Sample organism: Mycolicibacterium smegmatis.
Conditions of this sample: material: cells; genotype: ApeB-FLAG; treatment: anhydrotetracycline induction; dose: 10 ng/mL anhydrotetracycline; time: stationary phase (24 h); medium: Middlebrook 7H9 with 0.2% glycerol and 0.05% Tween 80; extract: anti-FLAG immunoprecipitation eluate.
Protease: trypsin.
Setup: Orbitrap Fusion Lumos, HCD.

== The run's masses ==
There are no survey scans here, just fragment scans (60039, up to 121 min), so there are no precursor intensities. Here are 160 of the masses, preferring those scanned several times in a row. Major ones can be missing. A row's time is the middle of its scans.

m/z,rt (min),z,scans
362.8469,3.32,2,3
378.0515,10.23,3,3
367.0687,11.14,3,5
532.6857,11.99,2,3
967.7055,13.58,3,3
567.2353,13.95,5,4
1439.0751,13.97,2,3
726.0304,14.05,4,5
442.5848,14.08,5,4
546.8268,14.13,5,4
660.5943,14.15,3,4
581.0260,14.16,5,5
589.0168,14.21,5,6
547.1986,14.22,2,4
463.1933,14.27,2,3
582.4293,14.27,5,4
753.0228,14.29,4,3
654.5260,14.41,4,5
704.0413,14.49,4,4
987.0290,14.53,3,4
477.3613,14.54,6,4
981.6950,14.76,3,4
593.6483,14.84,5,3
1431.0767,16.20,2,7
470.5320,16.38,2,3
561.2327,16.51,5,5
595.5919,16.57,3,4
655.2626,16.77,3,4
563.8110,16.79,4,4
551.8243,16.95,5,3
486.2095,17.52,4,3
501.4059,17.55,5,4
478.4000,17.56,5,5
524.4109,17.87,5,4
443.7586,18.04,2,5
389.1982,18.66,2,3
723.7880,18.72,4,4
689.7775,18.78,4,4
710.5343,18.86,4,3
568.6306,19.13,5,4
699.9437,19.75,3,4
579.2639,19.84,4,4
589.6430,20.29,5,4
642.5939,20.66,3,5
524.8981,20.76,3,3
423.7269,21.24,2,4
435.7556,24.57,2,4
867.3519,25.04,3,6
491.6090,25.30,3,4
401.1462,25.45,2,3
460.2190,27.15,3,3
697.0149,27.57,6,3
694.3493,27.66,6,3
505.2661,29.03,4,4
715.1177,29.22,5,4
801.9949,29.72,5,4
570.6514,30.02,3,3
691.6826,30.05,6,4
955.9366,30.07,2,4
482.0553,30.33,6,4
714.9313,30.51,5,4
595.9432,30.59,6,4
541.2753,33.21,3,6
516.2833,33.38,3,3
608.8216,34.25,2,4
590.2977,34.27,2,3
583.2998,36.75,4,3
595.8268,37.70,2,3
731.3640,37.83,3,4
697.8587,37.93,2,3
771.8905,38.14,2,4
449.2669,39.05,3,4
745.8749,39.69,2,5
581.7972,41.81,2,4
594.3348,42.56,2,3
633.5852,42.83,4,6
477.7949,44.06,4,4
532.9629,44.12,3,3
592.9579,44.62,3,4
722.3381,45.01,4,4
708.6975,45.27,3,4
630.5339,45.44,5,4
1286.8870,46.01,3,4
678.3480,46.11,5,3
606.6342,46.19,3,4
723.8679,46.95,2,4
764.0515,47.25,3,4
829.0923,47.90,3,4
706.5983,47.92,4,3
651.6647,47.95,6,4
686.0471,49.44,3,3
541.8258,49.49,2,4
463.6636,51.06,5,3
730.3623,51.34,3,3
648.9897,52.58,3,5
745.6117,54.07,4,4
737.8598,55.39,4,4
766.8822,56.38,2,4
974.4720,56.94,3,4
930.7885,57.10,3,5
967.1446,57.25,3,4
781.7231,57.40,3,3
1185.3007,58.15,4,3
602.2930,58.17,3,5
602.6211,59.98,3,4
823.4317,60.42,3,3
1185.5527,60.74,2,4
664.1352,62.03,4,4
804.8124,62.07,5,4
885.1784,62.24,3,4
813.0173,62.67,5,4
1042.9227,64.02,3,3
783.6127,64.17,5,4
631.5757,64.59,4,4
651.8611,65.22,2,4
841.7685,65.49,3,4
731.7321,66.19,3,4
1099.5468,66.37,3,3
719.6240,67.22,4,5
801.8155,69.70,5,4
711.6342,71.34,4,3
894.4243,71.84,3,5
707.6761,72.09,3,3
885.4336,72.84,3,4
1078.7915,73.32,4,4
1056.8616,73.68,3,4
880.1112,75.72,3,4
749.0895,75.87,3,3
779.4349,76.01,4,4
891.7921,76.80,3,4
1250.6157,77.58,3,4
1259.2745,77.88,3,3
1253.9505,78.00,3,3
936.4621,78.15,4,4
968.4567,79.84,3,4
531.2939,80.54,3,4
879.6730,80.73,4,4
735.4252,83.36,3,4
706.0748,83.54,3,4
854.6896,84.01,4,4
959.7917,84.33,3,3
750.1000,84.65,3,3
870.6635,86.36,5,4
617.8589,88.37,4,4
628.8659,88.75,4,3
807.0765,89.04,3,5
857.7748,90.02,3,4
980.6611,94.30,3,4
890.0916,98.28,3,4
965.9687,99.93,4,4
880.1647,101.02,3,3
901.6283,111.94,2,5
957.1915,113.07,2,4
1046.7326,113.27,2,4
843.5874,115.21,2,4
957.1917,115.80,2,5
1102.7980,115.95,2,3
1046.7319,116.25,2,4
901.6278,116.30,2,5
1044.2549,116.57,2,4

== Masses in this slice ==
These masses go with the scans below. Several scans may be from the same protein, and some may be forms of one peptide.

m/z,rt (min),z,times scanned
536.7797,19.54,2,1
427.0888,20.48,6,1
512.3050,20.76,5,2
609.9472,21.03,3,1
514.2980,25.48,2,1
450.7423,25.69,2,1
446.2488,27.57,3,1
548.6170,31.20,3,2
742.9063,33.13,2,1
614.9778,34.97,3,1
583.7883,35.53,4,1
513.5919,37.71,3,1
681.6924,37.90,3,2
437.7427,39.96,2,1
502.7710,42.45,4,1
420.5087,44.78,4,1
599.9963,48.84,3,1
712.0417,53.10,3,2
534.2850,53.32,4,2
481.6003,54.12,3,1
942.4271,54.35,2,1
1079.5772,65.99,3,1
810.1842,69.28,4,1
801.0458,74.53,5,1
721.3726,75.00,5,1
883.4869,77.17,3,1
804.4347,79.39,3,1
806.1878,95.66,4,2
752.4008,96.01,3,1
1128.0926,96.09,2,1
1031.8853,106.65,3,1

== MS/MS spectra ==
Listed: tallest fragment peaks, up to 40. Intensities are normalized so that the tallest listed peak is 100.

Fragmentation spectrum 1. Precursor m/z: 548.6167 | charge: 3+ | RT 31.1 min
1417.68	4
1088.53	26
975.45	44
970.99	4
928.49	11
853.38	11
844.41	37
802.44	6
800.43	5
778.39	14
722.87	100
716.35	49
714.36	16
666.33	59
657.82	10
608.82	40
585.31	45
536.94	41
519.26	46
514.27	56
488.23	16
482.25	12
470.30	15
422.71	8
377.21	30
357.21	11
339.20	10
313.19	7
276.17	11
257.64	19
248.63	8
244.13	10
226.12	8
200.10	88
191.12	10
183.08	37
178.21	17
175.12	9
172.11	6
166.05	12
Proposed sequence: AQIDKLMQMAHTTR - 99%
Protein: Transcriptional regulator, CdaR, putative (MSMEG_4006, A0QZF4)
Matched peaks: {"172.11": "a2+", "175.12": "y1+", "183.08": "b2-NH3+", "200.10": "b2+", "244.13": "int DK", "248.63": "y4-H2O++", "257.64": "y4++", "276.17": "y2+", "313.19": "b3+", "357.21": "int IDK", "377.21": "y3+", "422.71": "y7++", "470.30": "int IDKL", "482.25": "y12+++", "488.23": "y8++", "514.27": "y4+", "585.31": "y5+", "608.82": "y10++", "657.82": "y11-NH3++", "666.33": "y11++", "714.36": "y12-NH3++", "716.35": "y6+", "722.87": "y12++", "778.39": "y13-NH3++", "800.43": "b7+", "844.41": "y7+", "928.49": "b8+", "975.45": "y8+", "1088.53": "y9+"}

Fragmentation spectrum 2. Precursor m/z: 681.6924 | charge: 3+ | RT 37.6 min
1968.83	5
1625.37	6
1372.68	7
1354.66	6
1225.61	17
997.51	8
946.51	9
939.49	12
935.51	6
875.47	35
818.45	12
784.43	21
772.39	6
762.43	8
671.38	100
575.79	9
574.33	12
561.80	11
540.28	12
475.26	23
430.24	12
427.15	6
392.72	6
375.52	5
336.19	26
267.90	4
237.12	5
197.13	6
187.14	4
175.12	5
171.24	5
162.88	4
Proposed sequence: LLDRPTN[Deamidated]GAGTAGFPVVSGGR - 80%
Protein: Transcriptional regulator, CdaR, putative (MSMEG_4006, A0QZF4), if the peptide is right
Matched peaks: {"175.12": "y1+", "197.13": "int PV", "336.19": "y7++", "475.26": "y5+", "540.28": "b11-H2O++", "574.33": "y6+", "575.79": "b12-H2O++", "671.38": "y7+", "818.45": "y8+", "875.47": "y9+", "939.49": "b9+", "946.51": "y10+", "1225.61": "b13+", "1354.66": "b14-H2O+", "1372.68": "b14+"}

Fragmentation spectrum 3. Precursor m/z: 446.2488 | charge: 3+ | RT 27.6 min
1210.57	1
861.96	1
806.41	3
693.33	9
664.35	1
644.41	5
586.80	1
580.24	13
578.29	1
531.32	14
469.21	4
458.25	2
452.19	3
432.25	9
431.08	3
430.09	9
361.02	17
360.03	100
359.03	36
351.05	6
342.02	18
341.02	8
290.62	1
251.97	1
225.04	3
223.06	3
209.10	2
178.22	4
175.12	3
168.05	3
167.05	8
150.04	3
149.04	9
Proposed sequence: HAGDAQLLVVGTR - 99%
Protein: Universal stress protein family protein (MSMEG_5733, A0R478)
Matched peaks: {"175.12": "y1+", "209.10": "b2+", "290.62": "b6++", "432.25": "y4+", "452.19": "b5+", "531.32": "y5+", "580.24": "b6+", "644.41": "y6+", "693.33": "b7+", "806.41": "b8+"}

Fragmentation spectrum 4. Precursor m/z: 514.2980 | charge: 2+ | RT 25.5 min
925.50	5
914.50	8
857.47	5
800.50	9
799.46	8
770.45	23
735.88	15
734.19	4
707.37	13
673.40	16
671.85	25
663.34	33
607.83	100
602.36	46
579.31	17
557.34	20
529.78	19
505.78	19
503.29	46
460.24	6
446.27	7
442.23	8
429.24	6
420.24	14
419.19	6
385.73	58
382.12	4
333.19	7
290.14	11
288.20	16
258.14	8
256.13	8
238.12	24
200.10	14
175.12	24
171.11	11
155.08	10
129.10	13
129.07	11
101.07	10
Proposed sequence: LGSPAVGIASR - 99%
Protein: FAD dependent oxidoreductase (MSMEI_1340, I7FG12)
Matched peaks: {"171.11": "b2+", "175.12": "y1+", "238.12": "int SPA-H2O", "256.13": "int SPA", "258.14": "b3+", "333.19": "y3+", "385.73": "y8++", "420.24": "y9-H2O++", "429.24": "y9++", "446.27": "y4+", "503.29": "y5+", "505.78": "parent-NH3++", "602.36": "y6+", "673.40": "y7+", "770.45": "y8+", "914.50": "y10+"}

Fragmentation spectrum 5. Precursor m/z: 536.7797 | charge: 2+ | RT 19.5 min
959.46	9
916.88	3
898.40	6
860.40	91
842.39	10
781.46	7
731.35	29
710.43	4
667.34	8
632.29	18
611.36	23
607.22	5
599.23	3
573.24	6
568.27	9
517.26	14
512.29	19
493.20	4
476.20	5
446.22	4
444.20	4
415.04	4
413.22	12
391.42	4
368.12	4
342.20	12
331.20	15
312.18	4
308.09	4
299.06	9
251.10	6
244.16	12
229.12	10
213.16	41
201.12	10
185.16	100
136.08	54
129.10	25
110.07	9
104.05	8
Proposed sequence: IVEVDADSPK - 99%
Protein: Long-chain-fatty-acid--AMP ligase FadD32 (fadD32, A0R618)
Matched peaks: {"129.10": "y1-H2O+", "185.16": "a2+", "201.12": "int VE-CO", "213.16": "b2+", "229.12": "int VE", "244.16": "y2+", "331.20": "y3+", "342.20": "b3+", "446.22": "y4+", "517.26": "y5+", "632.29": "y6+", "731.35": "y7+", "842.39": "y8-H2O+", "860.40": "y8+", "959.46": "y9+"}

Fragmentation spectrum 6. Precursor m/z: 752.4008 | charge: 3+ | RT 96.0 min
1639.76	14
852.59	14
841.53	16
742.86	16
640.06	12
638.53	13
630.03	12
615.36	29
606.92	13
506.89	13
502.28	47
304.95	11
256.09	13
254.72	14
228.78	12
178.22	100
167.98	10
Proposed sequence: DSALTPEETELVELLIPVMR - 60%
Protein: Transcriptional regulator, CdaR, putative (MSMEG_4006, A0QZF4), if the peptide is right
Matched peaks: {"256.09": "b3-H2O+", "502.28": "y4+", "615.36": "y5+", "841.53": "y7+"}

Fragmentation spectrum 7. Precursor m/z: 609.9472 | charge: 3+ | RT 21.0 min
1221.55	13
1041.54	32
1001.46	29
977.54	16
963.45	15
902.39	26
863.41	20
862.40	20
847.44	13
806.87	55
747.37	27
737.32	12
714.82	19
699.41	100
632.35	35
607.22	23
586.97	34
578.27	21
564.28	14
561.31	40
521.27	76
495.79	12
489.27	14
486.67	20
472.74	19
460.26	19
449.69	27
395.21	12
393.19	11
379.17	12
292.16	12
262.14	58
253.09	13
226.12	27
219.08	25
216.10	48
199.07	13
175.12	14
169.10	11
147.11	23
Proposed sequence: TNPSHAEGATDDATWVR - 99%
Protein: Long-chain-fatty-acid--AMP ligase FadD32 (fadD32, A0R618)
Matched peaks: {"175.12": "y1+", "199.07": "b2-NH3+", "216.10": "b2+", "393.19": "int PSHA", "460.26": "y3+", "561.31": "y4+", "632.35": "y5+", "714.82": "y13++", "737.32": "b7+", "747.37": "y6+", "806.87": "y15++", "862.40": "y7+", "863.41": "y7+ 13C", "963.45": "y8+"}

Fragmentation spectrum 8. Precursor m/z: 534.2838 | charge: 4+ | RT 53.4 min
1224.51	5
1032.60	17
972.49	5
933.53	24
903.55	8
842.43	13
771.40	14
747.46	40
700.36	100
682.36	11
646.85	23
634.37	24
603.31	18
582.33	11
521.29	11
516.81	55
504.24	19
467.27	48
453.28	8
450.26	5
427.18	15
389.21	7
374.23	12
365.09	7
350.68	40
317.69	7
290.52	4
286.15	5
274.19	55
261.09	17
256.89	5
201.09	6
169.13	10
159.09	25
Proposed sequence: RHGVALLWVMEAAPVDDVR - 99%
Protein: Transcriptional regulator, CdaR, putative (MSMEG_4006, A0QZF4)
Matched peaks: {"159.09": "Imm-W", "201.09": "int EA", "261.09": "int ME", "274.19": "y2+", "286.15": "int WV", "317.69": "b6++", "350.68": "y6++", "374.23": "b7++", "389.21": "y3+", "427.18": "int PVDD", "450.26": "b4+", "467.27": "b8++", "504.24": "y4+", "516.81": "b9++", "521.29": "b5+", "582.33": "b10++", "603.31": "y5+", "634.37": "b6+", "646.85": "b11++", "682.36": "b12++", "700.36": "y6+", "747.46": "b7+", "771.40": "y7+", "842.43": "y8+", "933.53": "b8+", "1032.60": "b9+"}

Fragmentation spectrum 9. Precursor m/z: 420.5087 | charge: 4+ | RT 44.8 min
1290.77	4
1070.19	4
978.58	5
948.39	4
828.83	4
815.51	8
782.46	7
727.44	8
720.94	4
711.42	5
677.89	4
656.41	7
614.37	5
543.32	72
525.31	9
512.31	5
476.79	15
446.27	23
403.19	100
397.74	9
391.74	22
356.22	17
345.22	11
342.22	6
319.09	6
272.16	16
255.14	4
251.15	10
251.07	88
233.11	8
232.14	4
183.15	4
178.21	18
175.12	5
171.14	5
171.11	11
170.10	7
Proposed sequence: LGAPLHILHALPTLGR - 99%
Protein: Universal stress protein family protein (MSMEG_5733, A0R478)
Matched peaks: {"171.11": "b2+", "175.12": "y1+", "232.14": "y2+", "272.16": "y5++", "345.22": "y3+", "446.27": "y4+", "476.79": "b9++", "512.31": "b10++", "525.31": "y5-H2O+", "543.32": "y5+", "614.37": "y11++", "656.41": "y6+", "711.42": "int PLHILH", "727.44": "y7+", "815.51": "b8+"}

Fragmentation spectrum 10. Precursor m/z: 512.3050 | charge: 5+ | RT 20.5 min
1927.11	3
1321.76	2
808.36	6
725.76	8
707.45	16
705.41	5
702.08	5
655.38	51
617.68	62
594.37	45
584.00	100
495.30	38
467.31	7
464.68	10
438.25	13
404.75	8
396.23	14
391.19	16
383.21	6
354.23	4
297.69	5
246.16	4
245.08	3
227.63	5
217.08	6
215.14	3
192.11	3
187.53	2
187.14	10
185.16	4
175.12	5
Proposed sequence: RPAAVVITPSRPVNPPRPVVAHAR - 90%
Protein: Transcriptional regulator, CdaR, putative (MSMEG_4006, A0QZF4)
Matched peaks: {"175.12": "y1+", "187.14": "int IT-CO", "192.11": "y3++", "215.14": "int IT", "227.63": "y4++", "246.16": "y2+", "297.69": "b6++", "354.23": "b7++", "383.21": "y3+", "396.23": "b4+", "404.75": "b8++", "438.25": "y12+++", "467.31": "a5+", "495.30": "b5+", "584.00": "y16+++", "594.37": "b6+", "617.68": "y17+++", "655.38": "y18+++", "702.08": "b20+++", "705.41": "y13++", "707.45": "b7+", "725.76": "b21+++"}

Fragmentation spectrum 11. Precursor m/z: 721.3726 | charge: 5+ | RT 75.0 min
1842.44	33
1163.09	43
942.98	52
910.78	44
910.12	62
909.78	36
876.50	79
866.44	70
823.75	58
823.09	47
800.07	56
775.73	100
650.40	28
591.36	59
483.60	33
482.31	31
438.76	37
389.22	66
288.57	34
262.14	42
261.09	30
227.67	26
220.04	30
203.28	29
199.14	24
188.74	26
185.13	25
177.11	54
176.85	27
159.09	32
Proposed sequence: HGVALLWVMEAAPVDDVRAQIDKLMQMAHTTR - 60%
Protein: Transcriptional regulator, CdaR, putative (MSMEG_4006, A0QZF4), if the peptide is right
Matched peaks: {"159.09": "Imm-W", "389.22": "b7++", "438.76": "b8++", "591.36": "b6+", "775.73": "y20+++", "823.09": "y22+++", "876.50": "b8+", "909.78": "y24+++", "1163.09": "y20++"}

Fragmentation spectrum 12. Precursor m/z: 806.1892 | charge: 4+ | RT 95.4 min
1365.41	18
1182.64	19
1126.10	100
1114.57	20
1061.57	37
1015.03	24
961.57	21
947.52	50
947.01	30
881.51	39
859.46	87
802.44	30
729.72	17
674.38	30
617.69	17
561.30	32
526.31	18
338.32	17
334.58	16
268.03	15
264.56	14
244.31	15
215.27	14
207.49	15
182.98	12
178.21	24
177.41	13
Proposed sequence: KGVTVPADLLGAADDLSRLLDELGGALDATVR - 90%
Protein: Transcriptional regulator, CdaR, putative (MSMEG_4006, A0QZF4)
Matched peaks: {"526.31": "b11++", "561.30": "y5+", "674.38": "y6+", "802.44": "y8+", "859.46": "y9+", "881.51": "b9+", "947.01": "b19++", "947.52": "b19++ 13C", "1015.03": "y19++", "1114.57": "y22++"}

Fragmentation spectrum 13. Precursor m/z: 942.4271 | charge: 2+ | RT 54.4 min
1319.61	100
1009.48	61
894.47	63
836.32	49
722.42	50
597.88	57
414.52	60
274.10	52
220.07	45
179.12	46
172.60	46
Proposed sequence: TGDYGAFYDGDLYITGR - 90%
Protein: Long-chain-fatty-acid--AMP ligase FadD32 (fadD32, A0R618)
Matched peaks: {"274.10": "b3+", "722.42": "y6+", "894.47": "y8+", "1009.48": "y9+", "1319.61": "y11+"}

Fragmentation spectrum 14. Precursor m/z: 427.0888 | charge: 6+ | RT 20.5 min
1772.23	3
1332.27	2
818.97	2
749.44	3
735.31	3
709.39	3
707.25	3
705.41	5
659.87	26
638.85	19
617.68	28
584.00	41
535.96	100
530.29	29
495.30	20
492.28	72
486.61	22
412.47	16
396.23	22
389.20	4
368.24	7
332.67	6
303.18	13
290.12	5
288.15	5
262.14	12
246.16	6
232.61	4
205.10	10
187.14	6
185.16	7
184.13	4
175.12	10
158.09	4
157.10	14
Same neutral mass as scan 10, at another charge and at about the same time. Recurring here: that scan's b4+, b5+, y1+, y2+, y13++, y16+++ and y17+++.
Proposed sequence: RPAAVVITPSRPVNPPRPVVAHAR - 90%
Protein: Transcriptional regulator, CdaR, putative (MSMEG_4006, A0QZF4)
Matched peaks: {"158.09": "y1-NH3+", "175.12": "y1+", "246.16": "y2+", "368.24": "a4+", "396.23": "b4+", "495.30": "b5+", "584.00": "y16+++", "617.68": "y17+++", "705.41": "y13++", "749.44": "y7+"}

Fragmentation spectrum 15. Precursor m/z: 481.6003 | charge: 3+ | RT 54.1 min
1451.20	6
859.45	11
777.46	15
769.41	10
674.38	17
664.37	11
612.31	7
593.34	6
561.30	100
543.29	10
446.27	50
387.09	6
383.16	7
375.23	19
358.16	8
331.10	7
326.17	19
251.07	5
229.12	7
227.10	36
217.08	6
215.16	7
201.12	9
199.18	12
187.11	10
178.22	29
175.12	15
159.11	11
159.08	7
Against scan 12, this peptide measures about 1778.95 Da lighter. Shared peaks include that scan's y5+, y6+ and y9+.
Proposed sequence: LLDELGGALDATVR - 90%
Protein: Transcriptional regulator, CdaR, putative (MSMEG_4006, A0QZF4)
Matched peaks: {"175.12": "y1+", "199.18": "a2+", "201.12": "int TV", "229.12": "int LD", "358.16": "int LDE", "375.23": "y3+", "446.27": "y4+", "543.29": "y5-H2O+", "561.30": "y5+", "674.38": "y6+", "769.41": "b8+", "859.45": "y9+"}

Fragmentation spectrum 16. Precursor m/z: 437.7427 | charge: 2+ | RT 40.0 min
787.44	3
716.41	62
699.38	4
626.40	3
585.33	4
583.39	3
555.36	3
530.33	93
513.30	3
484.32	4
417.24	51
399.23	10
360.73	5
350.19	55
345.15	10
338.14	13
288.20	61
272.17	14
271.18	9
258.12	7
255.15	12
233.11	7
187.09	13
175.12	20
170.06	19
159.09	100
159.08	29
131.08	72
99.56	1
Proposed sequence: SAWLEIR - 99%
Protein: Transcriptional regulator, CdaR, putative (MSMEG_4006, A0QZF4)
Matched peaks: {"131.08": "a2+", "159.08": "b2+", "159.09": "Imm-W", "175.12": "y1+", "258.12": "int AW", "271.18": "y2-NH3+", "288.20": "y2+", "345.15": "b3+", "350.19": "y5-NH3++", "399.23": "y3-H2O+", "417.24": "y3+", "513.30": "y4-NH3+", "530.33": "y4+", "699.38": "y5-NH3+", "716.41": "y5+", "787.44": "y6+"}

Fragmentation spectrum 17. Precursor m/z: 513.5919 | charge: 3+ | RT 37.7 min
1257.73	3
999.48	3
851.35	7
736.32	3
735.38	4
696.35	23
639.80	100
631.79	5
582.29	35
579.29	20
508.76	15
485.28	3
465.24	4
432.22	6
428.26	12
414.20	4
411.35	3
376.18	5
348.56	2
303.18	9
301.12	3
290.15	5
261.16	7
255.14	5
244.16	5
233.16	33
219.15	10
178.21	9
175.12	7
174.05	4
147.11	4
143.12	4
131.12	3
Proposed sequence: FLDFSTERDGVPR - 99%
Protein: Long-chain-fatty-acid--AMP ligase FadD32 (fadD32, A0R618)
Matched peaks: {"175.12": "y1+", "233.16": "a2+", "255.14": "y2-NH3+", "261.16": "b2+", "376.18": "b3+", "428.26": "y4+", "465.24": "y8++", "508.76": "y9++", "582.29": "y10++", "639.80": "y11++", "696.35": "y12++", "999.48": "y9-NH3+"}

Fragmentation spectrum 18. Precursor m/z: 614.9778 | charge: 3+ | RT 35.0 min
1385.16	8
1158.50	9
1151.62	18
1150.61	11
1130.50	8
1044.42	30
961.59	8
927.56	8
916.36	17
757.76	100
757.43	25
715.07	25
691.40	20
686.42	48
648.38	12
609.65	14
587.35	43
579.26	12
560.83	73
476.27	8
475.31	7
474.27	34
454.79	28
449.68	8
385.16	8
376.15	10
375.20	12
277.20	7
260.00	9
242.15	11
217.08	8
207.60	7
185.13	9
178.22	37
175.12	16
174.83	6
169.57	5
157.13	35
Proposed sequence: RDPDDTSEQLVIVAER - 90%
Protein: Long-chain-fatty-acid--AMP ligase FadD32 (fadD32, A0R618)
Matched peaks: {"175.12": "y1+", "375.20": "y3+", "385.16": "b7-H2O++", "449.68": "b8-H2O++", "474.27": "y4+", "579.26": "b10++", "587.35": "y5+", "686.42": "y6+", "916.36": "b8+", "927.56": "y8+", "1044.42": "b9+"}

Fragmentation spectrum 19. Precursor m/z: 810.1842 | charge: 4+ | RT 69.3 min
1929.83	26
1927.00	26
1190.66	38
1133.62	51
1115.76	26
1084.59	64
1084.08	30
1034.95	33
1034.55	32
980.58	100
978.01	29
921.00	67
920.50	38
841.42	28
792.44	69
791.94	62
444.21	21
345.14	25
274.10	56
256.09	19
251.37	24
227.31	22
Proposed sequence: ASDAASLDGALVVLDWAPHRPN[Deamidated]GPLPNLLTR - 85%
Protein: Transcriptional regulator, CdaR, putative (MSMEG_4006, A0QZF4)
Matched peaks: {"256.09": "b3-H2O+", "274.10": "b3+", "345.14": "b4+", "791.94": "y14++", "792.44": "y14++ 13C", "920.50": "y16++", "921.00": "y16++ 13C", "978.01": "y17++", "980.58": "y9+", "1034.55": "y18++", "1084.08": "y19++", "1084.59": "y19++ 13C", "1133.62": "y20++"}

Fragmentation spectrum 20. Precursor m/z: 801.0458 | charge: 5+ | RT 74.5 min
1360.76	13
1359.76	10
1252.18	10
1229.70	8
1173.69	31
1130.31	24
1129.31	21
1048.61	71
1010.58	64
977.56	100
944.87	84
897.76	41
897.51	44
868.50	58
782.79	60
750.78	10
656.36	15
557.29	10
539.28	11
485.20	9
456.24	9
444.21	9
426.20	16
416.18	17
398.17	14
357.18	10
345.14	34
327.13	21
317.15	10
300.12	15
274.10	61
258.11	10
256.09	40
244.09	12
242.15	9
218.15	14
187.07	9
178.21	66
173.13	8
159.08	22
Relative to scan 19, this peptide measures about 763.48 Da heavier. Shared peaks include scan 19's b3+ and b4+. Moved by the same mass, divided by the ion's charge: scan 19's y14++ to 1173.69 (y21++ here), y17++ to 1359.76 (y24++ here).
Proposed sequence: ASDAASLDGALVVLDWAPHRPNGPLPNLLTRLEPLLAK - 90%
Protein: Transcriptional regulator, CdaR, putative (MSMEG_4006, A0QZF4)
Matched peaks: {"159.08": "b2+", "187.07": "int DA", "218.15": "y2+", "242.15": "int GAL", "244.09": "int DGA", "256.09": "b3-H2O+", "258.11": "int DAA", "274.10": "b3+", "317.15": "a4+", "327.13": "b4-H2O+", "345.14": "b4+", "357.18": "int LDGA", "398.17": "b5-H2O+", "416.18": "b5+", "485.20": "b6-H2O+", "782.79": "y21+++", "868.50": "y23+++", "977.56": "y26+++", "1010.58": "y27+++", "1129.31": "y31+++", "1173.69": "y21++", "1359.76": "y24++"}

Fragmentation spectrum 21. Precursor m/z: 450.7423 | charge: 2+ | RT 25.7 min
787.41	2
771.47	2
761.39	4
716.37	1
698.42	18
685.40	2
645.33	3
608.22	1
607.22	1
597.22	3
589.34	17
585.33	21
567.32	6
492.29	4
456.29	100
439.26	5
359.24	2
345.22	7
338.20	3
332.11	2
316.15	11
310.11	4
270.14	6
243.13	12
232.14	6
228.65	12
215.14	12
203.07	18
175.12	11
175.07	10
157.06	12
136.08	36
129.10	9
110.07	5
Proposed sequence: SDLEPLAR - 99%
Protein: Transcriptional regulator, CdaR, putative (MSMEG_4006, A0QZF4)
Matched peaks: {"175.07": "a2+", "175.12": "y1+", "203.07": "b2+", "215.14": "int LE-CO", "228.65": "y4++", "243.13": "int LE", "316.15": "b3+", "359.24": "y3+", "439.26": "y4-NH3+", "456.29": "y4+", "567.32": "y5-H2O+", "585.33": "y5+", "698.42": "y6+"}
Looks chimeric with: YGTEHGDPFLGR (3+), giving y2+ 232.14, y3+ 345.22, y4+ 492.29, y5+ 589.34, y7+ 761.39

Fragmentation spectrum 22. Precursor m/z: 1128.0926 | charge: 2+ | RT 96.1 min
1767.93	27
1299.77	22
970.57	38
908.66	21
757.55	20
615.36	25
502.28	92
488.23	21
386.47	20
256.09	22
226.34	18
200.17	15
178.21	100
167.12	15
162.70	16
Proposed sequence: DSALTPEETELVELLIPVMR - 60%
Protein: Transcriptional regulator, CdaR, putative (MSMEG_4006, A0QZF4), if the peptide is right
Matched peaks: {"256.09": "b3-H2O+", "488.23": "b5+", "502.28": "y4+", "615.36": "y5+", "970.57": "y8+", "1767.93": "y15+"}

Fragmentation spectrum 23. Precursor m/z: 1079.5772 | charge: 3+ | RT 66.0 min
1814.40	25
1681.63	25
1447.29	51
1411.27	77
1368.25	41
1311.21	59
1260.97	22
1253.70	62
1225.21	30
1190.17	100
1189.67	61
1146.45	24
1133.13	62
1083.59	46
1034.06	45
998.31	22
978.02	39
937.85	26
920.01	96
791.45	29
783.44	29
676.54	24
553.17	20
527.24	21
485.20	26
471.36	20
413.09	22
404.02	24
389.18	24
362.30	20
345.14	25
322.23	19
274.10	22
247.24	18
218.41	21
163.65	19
Relative to scan 19, this peptide measures about 1.00 Da lighter. Recurring here: that scan's b3+ and b4+. Moved by the same mass, divided by the ion's charge: scan 19's y14++ to 791.45, y16++ to 920.01, y18++ to 1034.06, y19++ to 1083.59, y20++ to 1133.13.
Proposed sequence: ASDAASLDGALVVLDWAPHRPNGPLPNLLTR - 90%
Protein: Transcriptional regulator, CdaR, putative (MSMEG_4006, A0QZF4)
Matched peaks: {"274.10": "b3+", "345.14": "b4+", "485.20": "b6-H2O+", "791.45": "y14++", "920.01": "y16++", "1034.06": "y18++", "1083.59": "y19++", "1133.13": "y20++", "1189.67": "y21++", "1190.17": "y21++ 13C", "1253.70": "y23++", "1311.21": "y24++", "1411.27": "y26++"}

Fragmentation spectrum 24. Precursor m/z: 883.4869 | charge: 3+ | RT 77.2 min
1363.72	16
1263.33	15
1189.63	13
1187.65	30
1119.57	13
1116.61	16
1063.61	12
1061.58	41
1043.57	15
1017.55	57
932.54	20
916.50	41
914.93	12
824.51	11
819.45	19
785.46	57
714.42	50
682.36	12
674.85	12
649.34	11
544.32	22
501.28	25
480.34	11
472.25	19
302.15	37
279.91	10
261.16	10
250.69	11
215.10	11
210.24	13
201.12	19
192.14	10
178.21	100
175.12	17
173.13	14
Proposed sequence: HPLVC[Carbamidomethyl]LVIEPFGVAVTMAGIQQLR - 90%
Protein: Transcriptional regulator, CdaR, putative (MSMEG_4006, A0QZF4)
Matched peaks: {"173.13": "int VT-CO", "175.12": "y1+", "201.12": "int VT", "302.15": "int PFG", "472.25": "int PFGVA", "544.32": "y4+", "714.42": "y6+", "785.46": "y7+", "819.45": "b7+", "916.50": "y8+", "932.54": "b8+", "1017.55": "y9+", "1043.57": "b9-H2O+", "1061.58": "b9+", "1116.61": "y10+", "1187.65": "y11+"}

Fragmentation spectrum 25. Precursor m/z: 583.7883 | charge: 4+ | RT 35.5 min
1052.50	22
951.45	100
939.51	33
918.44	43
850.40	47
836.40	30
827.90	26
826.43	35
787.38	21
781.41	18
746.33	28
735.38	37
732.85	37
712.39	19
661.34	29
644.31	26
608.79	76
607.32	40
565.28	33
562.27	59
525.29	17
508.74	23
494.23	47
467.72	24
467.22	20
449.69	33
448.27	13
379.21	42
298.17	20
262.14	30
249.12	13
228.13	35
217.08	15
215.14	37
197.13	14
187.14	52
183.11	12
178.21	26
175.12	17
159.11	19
Proposed sequence: KEGDTGGTISVAPNFAFDHAAAR - 90%
Protein: Long-chain-fatty-acid--AMP ligase FadD32 (fadD32, A0R618)
Matched peaks: {"175.12": "y1+", "525.29": "y5+", "608.79": "y11++", "644.31": "y12++", "746.33": "b8+", "787.38": "y7+"}
Looks chimeric with: LTTDQLDGFR (2+), giving b2+ 215.14, y3+ 379.21, y4+ 494.23, y5+ 607.32, y6+ 735.38, y7+ 850.40, y8+ 951.45, y9+ 1052.50

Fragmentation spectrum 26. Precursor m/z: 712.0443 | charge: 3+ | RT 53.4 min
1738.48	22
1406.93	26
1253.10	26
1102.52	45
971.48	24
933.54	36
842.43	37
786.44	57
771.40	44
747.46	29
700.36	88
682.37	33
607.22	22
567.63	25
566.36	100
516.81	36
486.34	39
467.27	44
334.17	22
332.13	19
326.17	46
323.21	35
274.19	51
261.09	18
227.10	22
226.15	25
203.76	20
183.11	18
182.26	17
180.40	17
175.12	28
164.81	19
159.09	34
Same neutral mass as scan 8, at another charge and at about the same time. Shared peaks include scan 8's b8+, b8++, b9++, b12++, y2+, y6+, y7+ and y8+.
Proposed sequence: RHGVALLWVMEAAPVDDVR - 99%
Protein: Transcriptional regulator, CdaR, putative (MSMEG_4006, A0QZF4)
Matched peaks: {"159.09": "Imm-W", "175.12": "y1+", "261.09": "int ME", "274.19": "y2+", "332.13": "int MEA", "467.27": "b8++", "516.81": "b9++", "682.37": "b12++", "700.36": "y6+", "747.46": "b7+", "771.40": "y7+", "842.43": "y8+", "933.54": "b8+", "971.48": "y9+", "1102.52": "y10+"}

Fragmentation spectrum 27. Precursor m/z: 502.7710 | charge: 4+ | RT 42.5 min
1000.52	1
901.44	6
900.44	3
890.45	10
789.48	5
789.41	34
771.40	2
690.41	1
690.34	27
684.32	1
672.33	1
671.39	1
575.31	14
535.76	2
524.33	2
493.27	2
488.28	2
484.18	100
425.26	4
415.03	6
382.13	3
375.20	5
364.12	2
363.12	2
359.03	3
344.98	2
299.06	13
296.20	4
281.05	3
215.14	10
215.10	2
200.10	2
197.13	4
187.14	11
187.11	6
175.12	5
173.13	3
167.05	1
Proposed sequence: AQALKPDGNLVDDFVIHR - 90%
Protein: FAD dependent oxidoreductase (MSMEI_1340, I7FG12)
Matched peaks: {"175.12": "y1+", "200.10": "b2+", "425.26": "y3+", "524.33": "y4+", "671.39": "y5+", "901.44": "y7+", "1000.52": "y8+"}

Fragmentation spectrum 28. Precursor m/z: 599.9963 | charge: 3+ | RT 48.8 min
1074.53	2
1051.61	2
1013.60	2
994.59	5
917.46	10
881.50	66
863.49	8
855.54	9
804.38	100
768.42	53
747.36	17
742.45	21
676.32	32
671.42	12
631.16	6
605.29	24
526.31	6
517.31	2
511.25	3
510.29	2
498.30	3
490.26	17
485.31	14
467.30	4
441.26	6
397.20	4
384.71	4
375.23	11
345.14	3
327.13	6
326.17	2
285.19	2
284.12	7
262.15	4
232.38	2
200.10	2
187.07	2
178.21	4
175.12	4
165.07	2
Proposed sequence: KGVTVPADLLGAADDLSR - 99%
Protein: Transcriptional regulator, CdaR, putative (MSMEG_4006, A0QZF4)
Matched peaks: {"175.12": "y1+", "187.07": "int AD", "200.10": "int GAA", "262.15": "y2+", "284.12": "int PAD", "285.19": "b3+", "375.23": "y3+", "384.71": "b8++", "397.20": "int PADL", "441.26": "b9++", "467.30": "b5-H2O+", "485.31": "b5+", "490.26": "y4+", "510.29": "int PADLL", "517.31": "b11-H2O++", "526.31": "b11++", "605.29": "y5+", "676.32": "y6+", "747.36": "y7+", "768.42": "b8+", "804.38": "y8+", "863.49": "b9-H2O+", "881.50": "b9+", "917.46": "y9+", "994.59": "b10+", "1051.61": "b11+"}

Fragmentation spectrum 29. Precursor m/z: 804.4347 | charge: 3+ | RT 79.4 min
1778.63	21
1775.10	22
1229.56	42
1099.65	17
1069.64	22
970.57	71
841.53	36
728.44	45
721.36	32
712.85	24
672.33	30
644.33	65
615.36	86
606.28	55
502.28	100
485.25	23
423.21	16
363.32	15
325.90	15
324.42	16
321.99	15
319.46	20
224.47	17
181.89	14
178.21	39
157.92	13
Proposed sequence: RDSALTPEETELVELLIPVMR - 90%
Protein: Transcriptional regulator, CdaR, putative (MSMEG_4006, A0QZF4)
Matched peaks: {"485.25": "y4-NH3+", "502.28": "y4+", "606.28": "b11-H2O++", "615.36": "y5+", "644.33": "b6+", "712.85": "b13-NH3++", "721.36": "b13++", "728.44": "y6+", "841.53": "y7+", "970.57": "y8+", "1069.64": "y9+", "1229.56": "b11+"}

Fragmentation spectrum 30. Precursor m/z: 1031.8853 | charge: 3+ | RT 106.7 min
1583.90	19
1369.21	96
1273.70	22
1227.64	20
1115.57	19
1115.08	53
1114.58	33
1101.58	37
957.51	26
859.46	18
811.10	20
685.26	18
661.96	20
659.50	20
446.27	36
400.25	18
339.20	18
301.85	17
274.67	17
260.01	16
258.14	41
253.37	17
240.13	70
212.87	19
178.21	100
Proposed sequence: GVTVPADLLGAADDLSRLLDELGGALDATVR - 90%
Protein: Transcriptional regulator, CdaR, putative (MSMEG_4006, A0QZF4)
Matched peaks: {"240.13": "b3-H2O+", "258.14": "b3+", "339.20": "b4-H2O+", "446.27": "y4+", "859.46": "y9+", "957.51": "y18++", "1101.58": "y11+", "1114.58": "y22++", "1115.08": "y22++ 13C", "1369.21": "y27++"}

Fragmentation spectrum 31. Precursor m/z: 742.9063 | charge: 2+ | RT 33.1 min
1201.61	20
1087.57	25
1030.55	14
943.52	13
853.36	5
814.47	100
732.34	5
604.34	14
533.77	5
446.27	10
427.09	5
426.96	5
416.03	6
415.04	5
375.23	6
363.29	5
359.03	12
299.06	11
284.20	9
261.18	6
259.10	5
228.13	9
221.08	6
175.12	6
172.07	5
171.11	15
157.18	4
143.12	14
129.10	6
Proposed sequence: AVLNGSEPISAATVR - 99%
Protein: Long-chain-fatty-acid--AMP ligase FadD32 (fadD32, A0R618)
Matched peaks: {"143.12": "a2+", "171.11": "b2+", "172.07": "int NG", "175.12": "y1+", "228.13": "int LN", "259.10": "int NGS", "284.20": "b3+", "375.23": "y3+", "446.27": "y4+", "604.34": "y6+", "814.47": "y8+", "943.52": "y9+", "1030.55": "y10+", "1087.57": "y11+", "1201.61": "y12+"}

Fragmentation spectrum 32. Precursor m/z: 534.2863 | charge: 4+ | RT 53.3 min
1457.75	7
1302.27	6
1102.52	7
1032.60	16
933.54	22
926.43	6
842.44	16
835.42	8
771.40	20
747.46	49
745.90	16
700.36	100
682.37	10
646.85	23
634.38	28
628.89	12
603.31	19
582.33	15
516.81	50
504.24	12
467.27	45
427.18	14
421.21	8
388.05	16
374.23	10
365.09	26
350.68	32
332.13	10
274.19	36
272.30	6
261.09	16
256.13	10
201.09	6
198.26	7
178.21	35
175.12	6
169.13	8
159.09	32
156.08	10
The same neutral mass as scan 26, in a different charge state and at about the same time. Recurring here: that scan's b9++, b12++, y1+, y2+, y6+, y7+, y8+ and y10+.
Proposed sequence: RHGVALLWVMEAAPVDDVR - 99%
Protein: Transcriptional regulator, CdaR, putative (MSMEG_4006, A0QZF4)
Matched peaks: {"159.09": "Imm-W", "175.12": "y1+", "201.09": "int EA", "261.09": "int ME", "274.19": "y2+", "332.13": "int MEA", "350.68": "y6++", "374.23": "b7++", "427.18": "int PVDD", "467.27": "b8++", "504.24": "y4+", "516.81": "b9++", "582.33": "b10++", "603.31": "y5+", "634.38": "b6+", "646.85": "b11++", "682.37": "b12++", "700.36": "y6+", "747.46": "b7+", "771.40": "y7+", "842.44": "y8+", "933.54": "b8+", "1032.60": "b9+", "1102.52": "y10+"}

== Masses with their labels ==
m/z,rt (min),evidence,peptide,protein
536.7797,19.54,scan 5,IVEVDADSPK,fadD32
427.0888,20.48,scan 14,RPAAVVITPSRPVNPPRPVVAHAR,"Transcriptional regulator, CdaR, putative (A0QZF4)"
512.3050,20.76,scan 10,RPAAVVITPSRPVNPPRPVVAHAR,"Transcriptional regulator, CdaR, putative (A0QZF4)"
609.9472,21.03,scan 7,TNPSHAEGATDDATWVR,fadD32
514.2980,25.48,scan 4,LGSPAVGIASR,FAD dependent oxidoreductase (I7FG12)
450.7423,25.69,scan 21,SDLEPLAR,"Transcriptional regulator, CdaR, putative (A0QZF4)"
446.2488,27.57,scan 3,HAGDAQLLVVGTR,Universal stress protein family protein (A0R478)
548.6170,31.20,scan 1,AQIDKLMQMAHTTR,"Transcriptional regulator, CdaR, putative (A0QZF4)"
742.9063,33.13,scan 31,AVLNGSEPISAATVR,fadD32
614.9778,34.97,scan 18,RDPDDTSEQLVIVAER,fadD32
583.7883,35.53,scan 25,KEGDTGGTISVAPNFAFDHAAAR,fadD32
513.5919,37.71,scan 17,FLDFSTERDGVPR,fadD32
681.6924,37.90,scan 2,LLDRPTN[Deamidated]GAGTAGFPVVSGGR (uncertain),"Transcriptional regulator, CdaR, putative (A0QZF4), if the peptide is right"
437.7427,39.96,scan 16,SAWLEIR,"Transcriptional regulator, CdaR, putative (A0QZF4)"
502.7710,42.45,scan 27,AQALKPDGNLVDDFVIHR,FAD dependent oxidoreductase (I7FG12)
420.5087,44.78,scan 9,LGAPLHILHALPTLGR,Universal stress protein family protein (A0R478)
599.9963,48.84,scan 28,KGVTVPADLLGAADDLSR,"Transcriptional regulator, CdaR, putative (A0QZF4)"
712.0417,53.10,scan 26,RHGVALLWVMEAAPVDDVR,"Transcriptional regulator, CdaR, putative (A0QZF4)"
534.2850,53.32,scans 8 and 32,RHGVALLWVMEAAPVDDVR,"Transcriptional regulator, CdaR, putative (A0QZF4)"
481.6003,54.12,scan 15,LLDELGGALDATVR,"Transcriptional regulator, CdaR, putative (A0QZF4)"
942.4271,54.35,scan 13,TGDYGAFYDGDLYITGR,fadD32
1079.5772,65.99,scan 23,ASDAASLDGALVVLDWAPHRPNGPLPNLLTR,"Transcriptional regulator, CdaR, putative (A0QZF4)"
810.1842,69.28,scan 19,ASDAASLDGALVVLDWAPHRPN[Deamidated]GPLPNLLTR,"Transcriptional regulator, CdaR, putative (A0QZF4)"
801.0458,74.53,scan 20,ASDAASLDGALVVLDWAPHRPNGPLPNLLTRLEPLLAK,"Transcriptional regulator, CdaR, putative (A0QZF4)"
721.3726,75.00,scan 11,HGVALLWVMEAAPVDDVRAQIDKLMQMAHTTR (uncertain),"Transcriptional regulator, CdaR, putative (A0QZF4), if the peptide is right"
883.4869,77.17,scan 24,HPLVC[Carbamidomethyl]LVIEPFGVAVTMAGIQQLR,"Transcriptional regulator, CdaR, putative (A0QZF4)"
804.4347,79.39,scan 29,RDSALTPEETELVELLIPVMR,"Transcriptional regulator, CdaR, putative (A0QZF4)"
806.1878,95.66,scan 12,KGVTVPADLLGAADDLSRLLDELGGALDATVR,"Transcriptional regulator, CdaR, putative (A0QZF4)"
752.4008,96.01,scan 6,DSALTPEETELVELLIPVMR (uncertain),"Transcriptional regulator, CdaR, putative (A0QZF4), if the peptide is right"
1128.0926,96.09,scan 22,DSALTPEETELVELLIPVMR (uncertain),"Transcriptional regulator, CdaR, putative (A0QZF4), if the peptide is right"
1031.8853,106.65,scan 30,GVTVPADLLGAADDLSRLLDELGGALDATVR,"Transcriptional regulator, CdaR, putative (A0QZF4)"

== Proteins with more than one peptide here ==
- Scans 1, 8, 10, 12, 14, 15, 16, 19, 20, 21, 23, 24, 26, 28, 29, 30 and 32: 13 peptides of Transcriptional regulator, CdaR, putative (MSMEG_4006, A0QZF4). These scans cover residues 49-143, 147-178, 200-227 and 275-306 of its 492 residues. Scans 2, 6, 11 and 22 may belong here too.
- Scans 3 and 9: 2 peptides of Universal stress protein family protein (MSMEG_5733, A0R478). These scans cover residues 32-47 and 251-263 of its 292 residues.
- Scans 4 and 27: 2 peptides of FAD dependent oxidoreductase (MSMEI_1340, I7FG12). These scans cover residues 179-189 and 358-375 of its 405 residues.
- Scans 5, 7, 13, 17, 18, 25 and 31: 7 peptides of Long-chain-fatty-acid--AMP ligase FadD32 (fadD32, A0R618). These scans cover residues 40-52, 270-292, 309-323, 376-385, 450-483 and 540-555 of its 630 residues.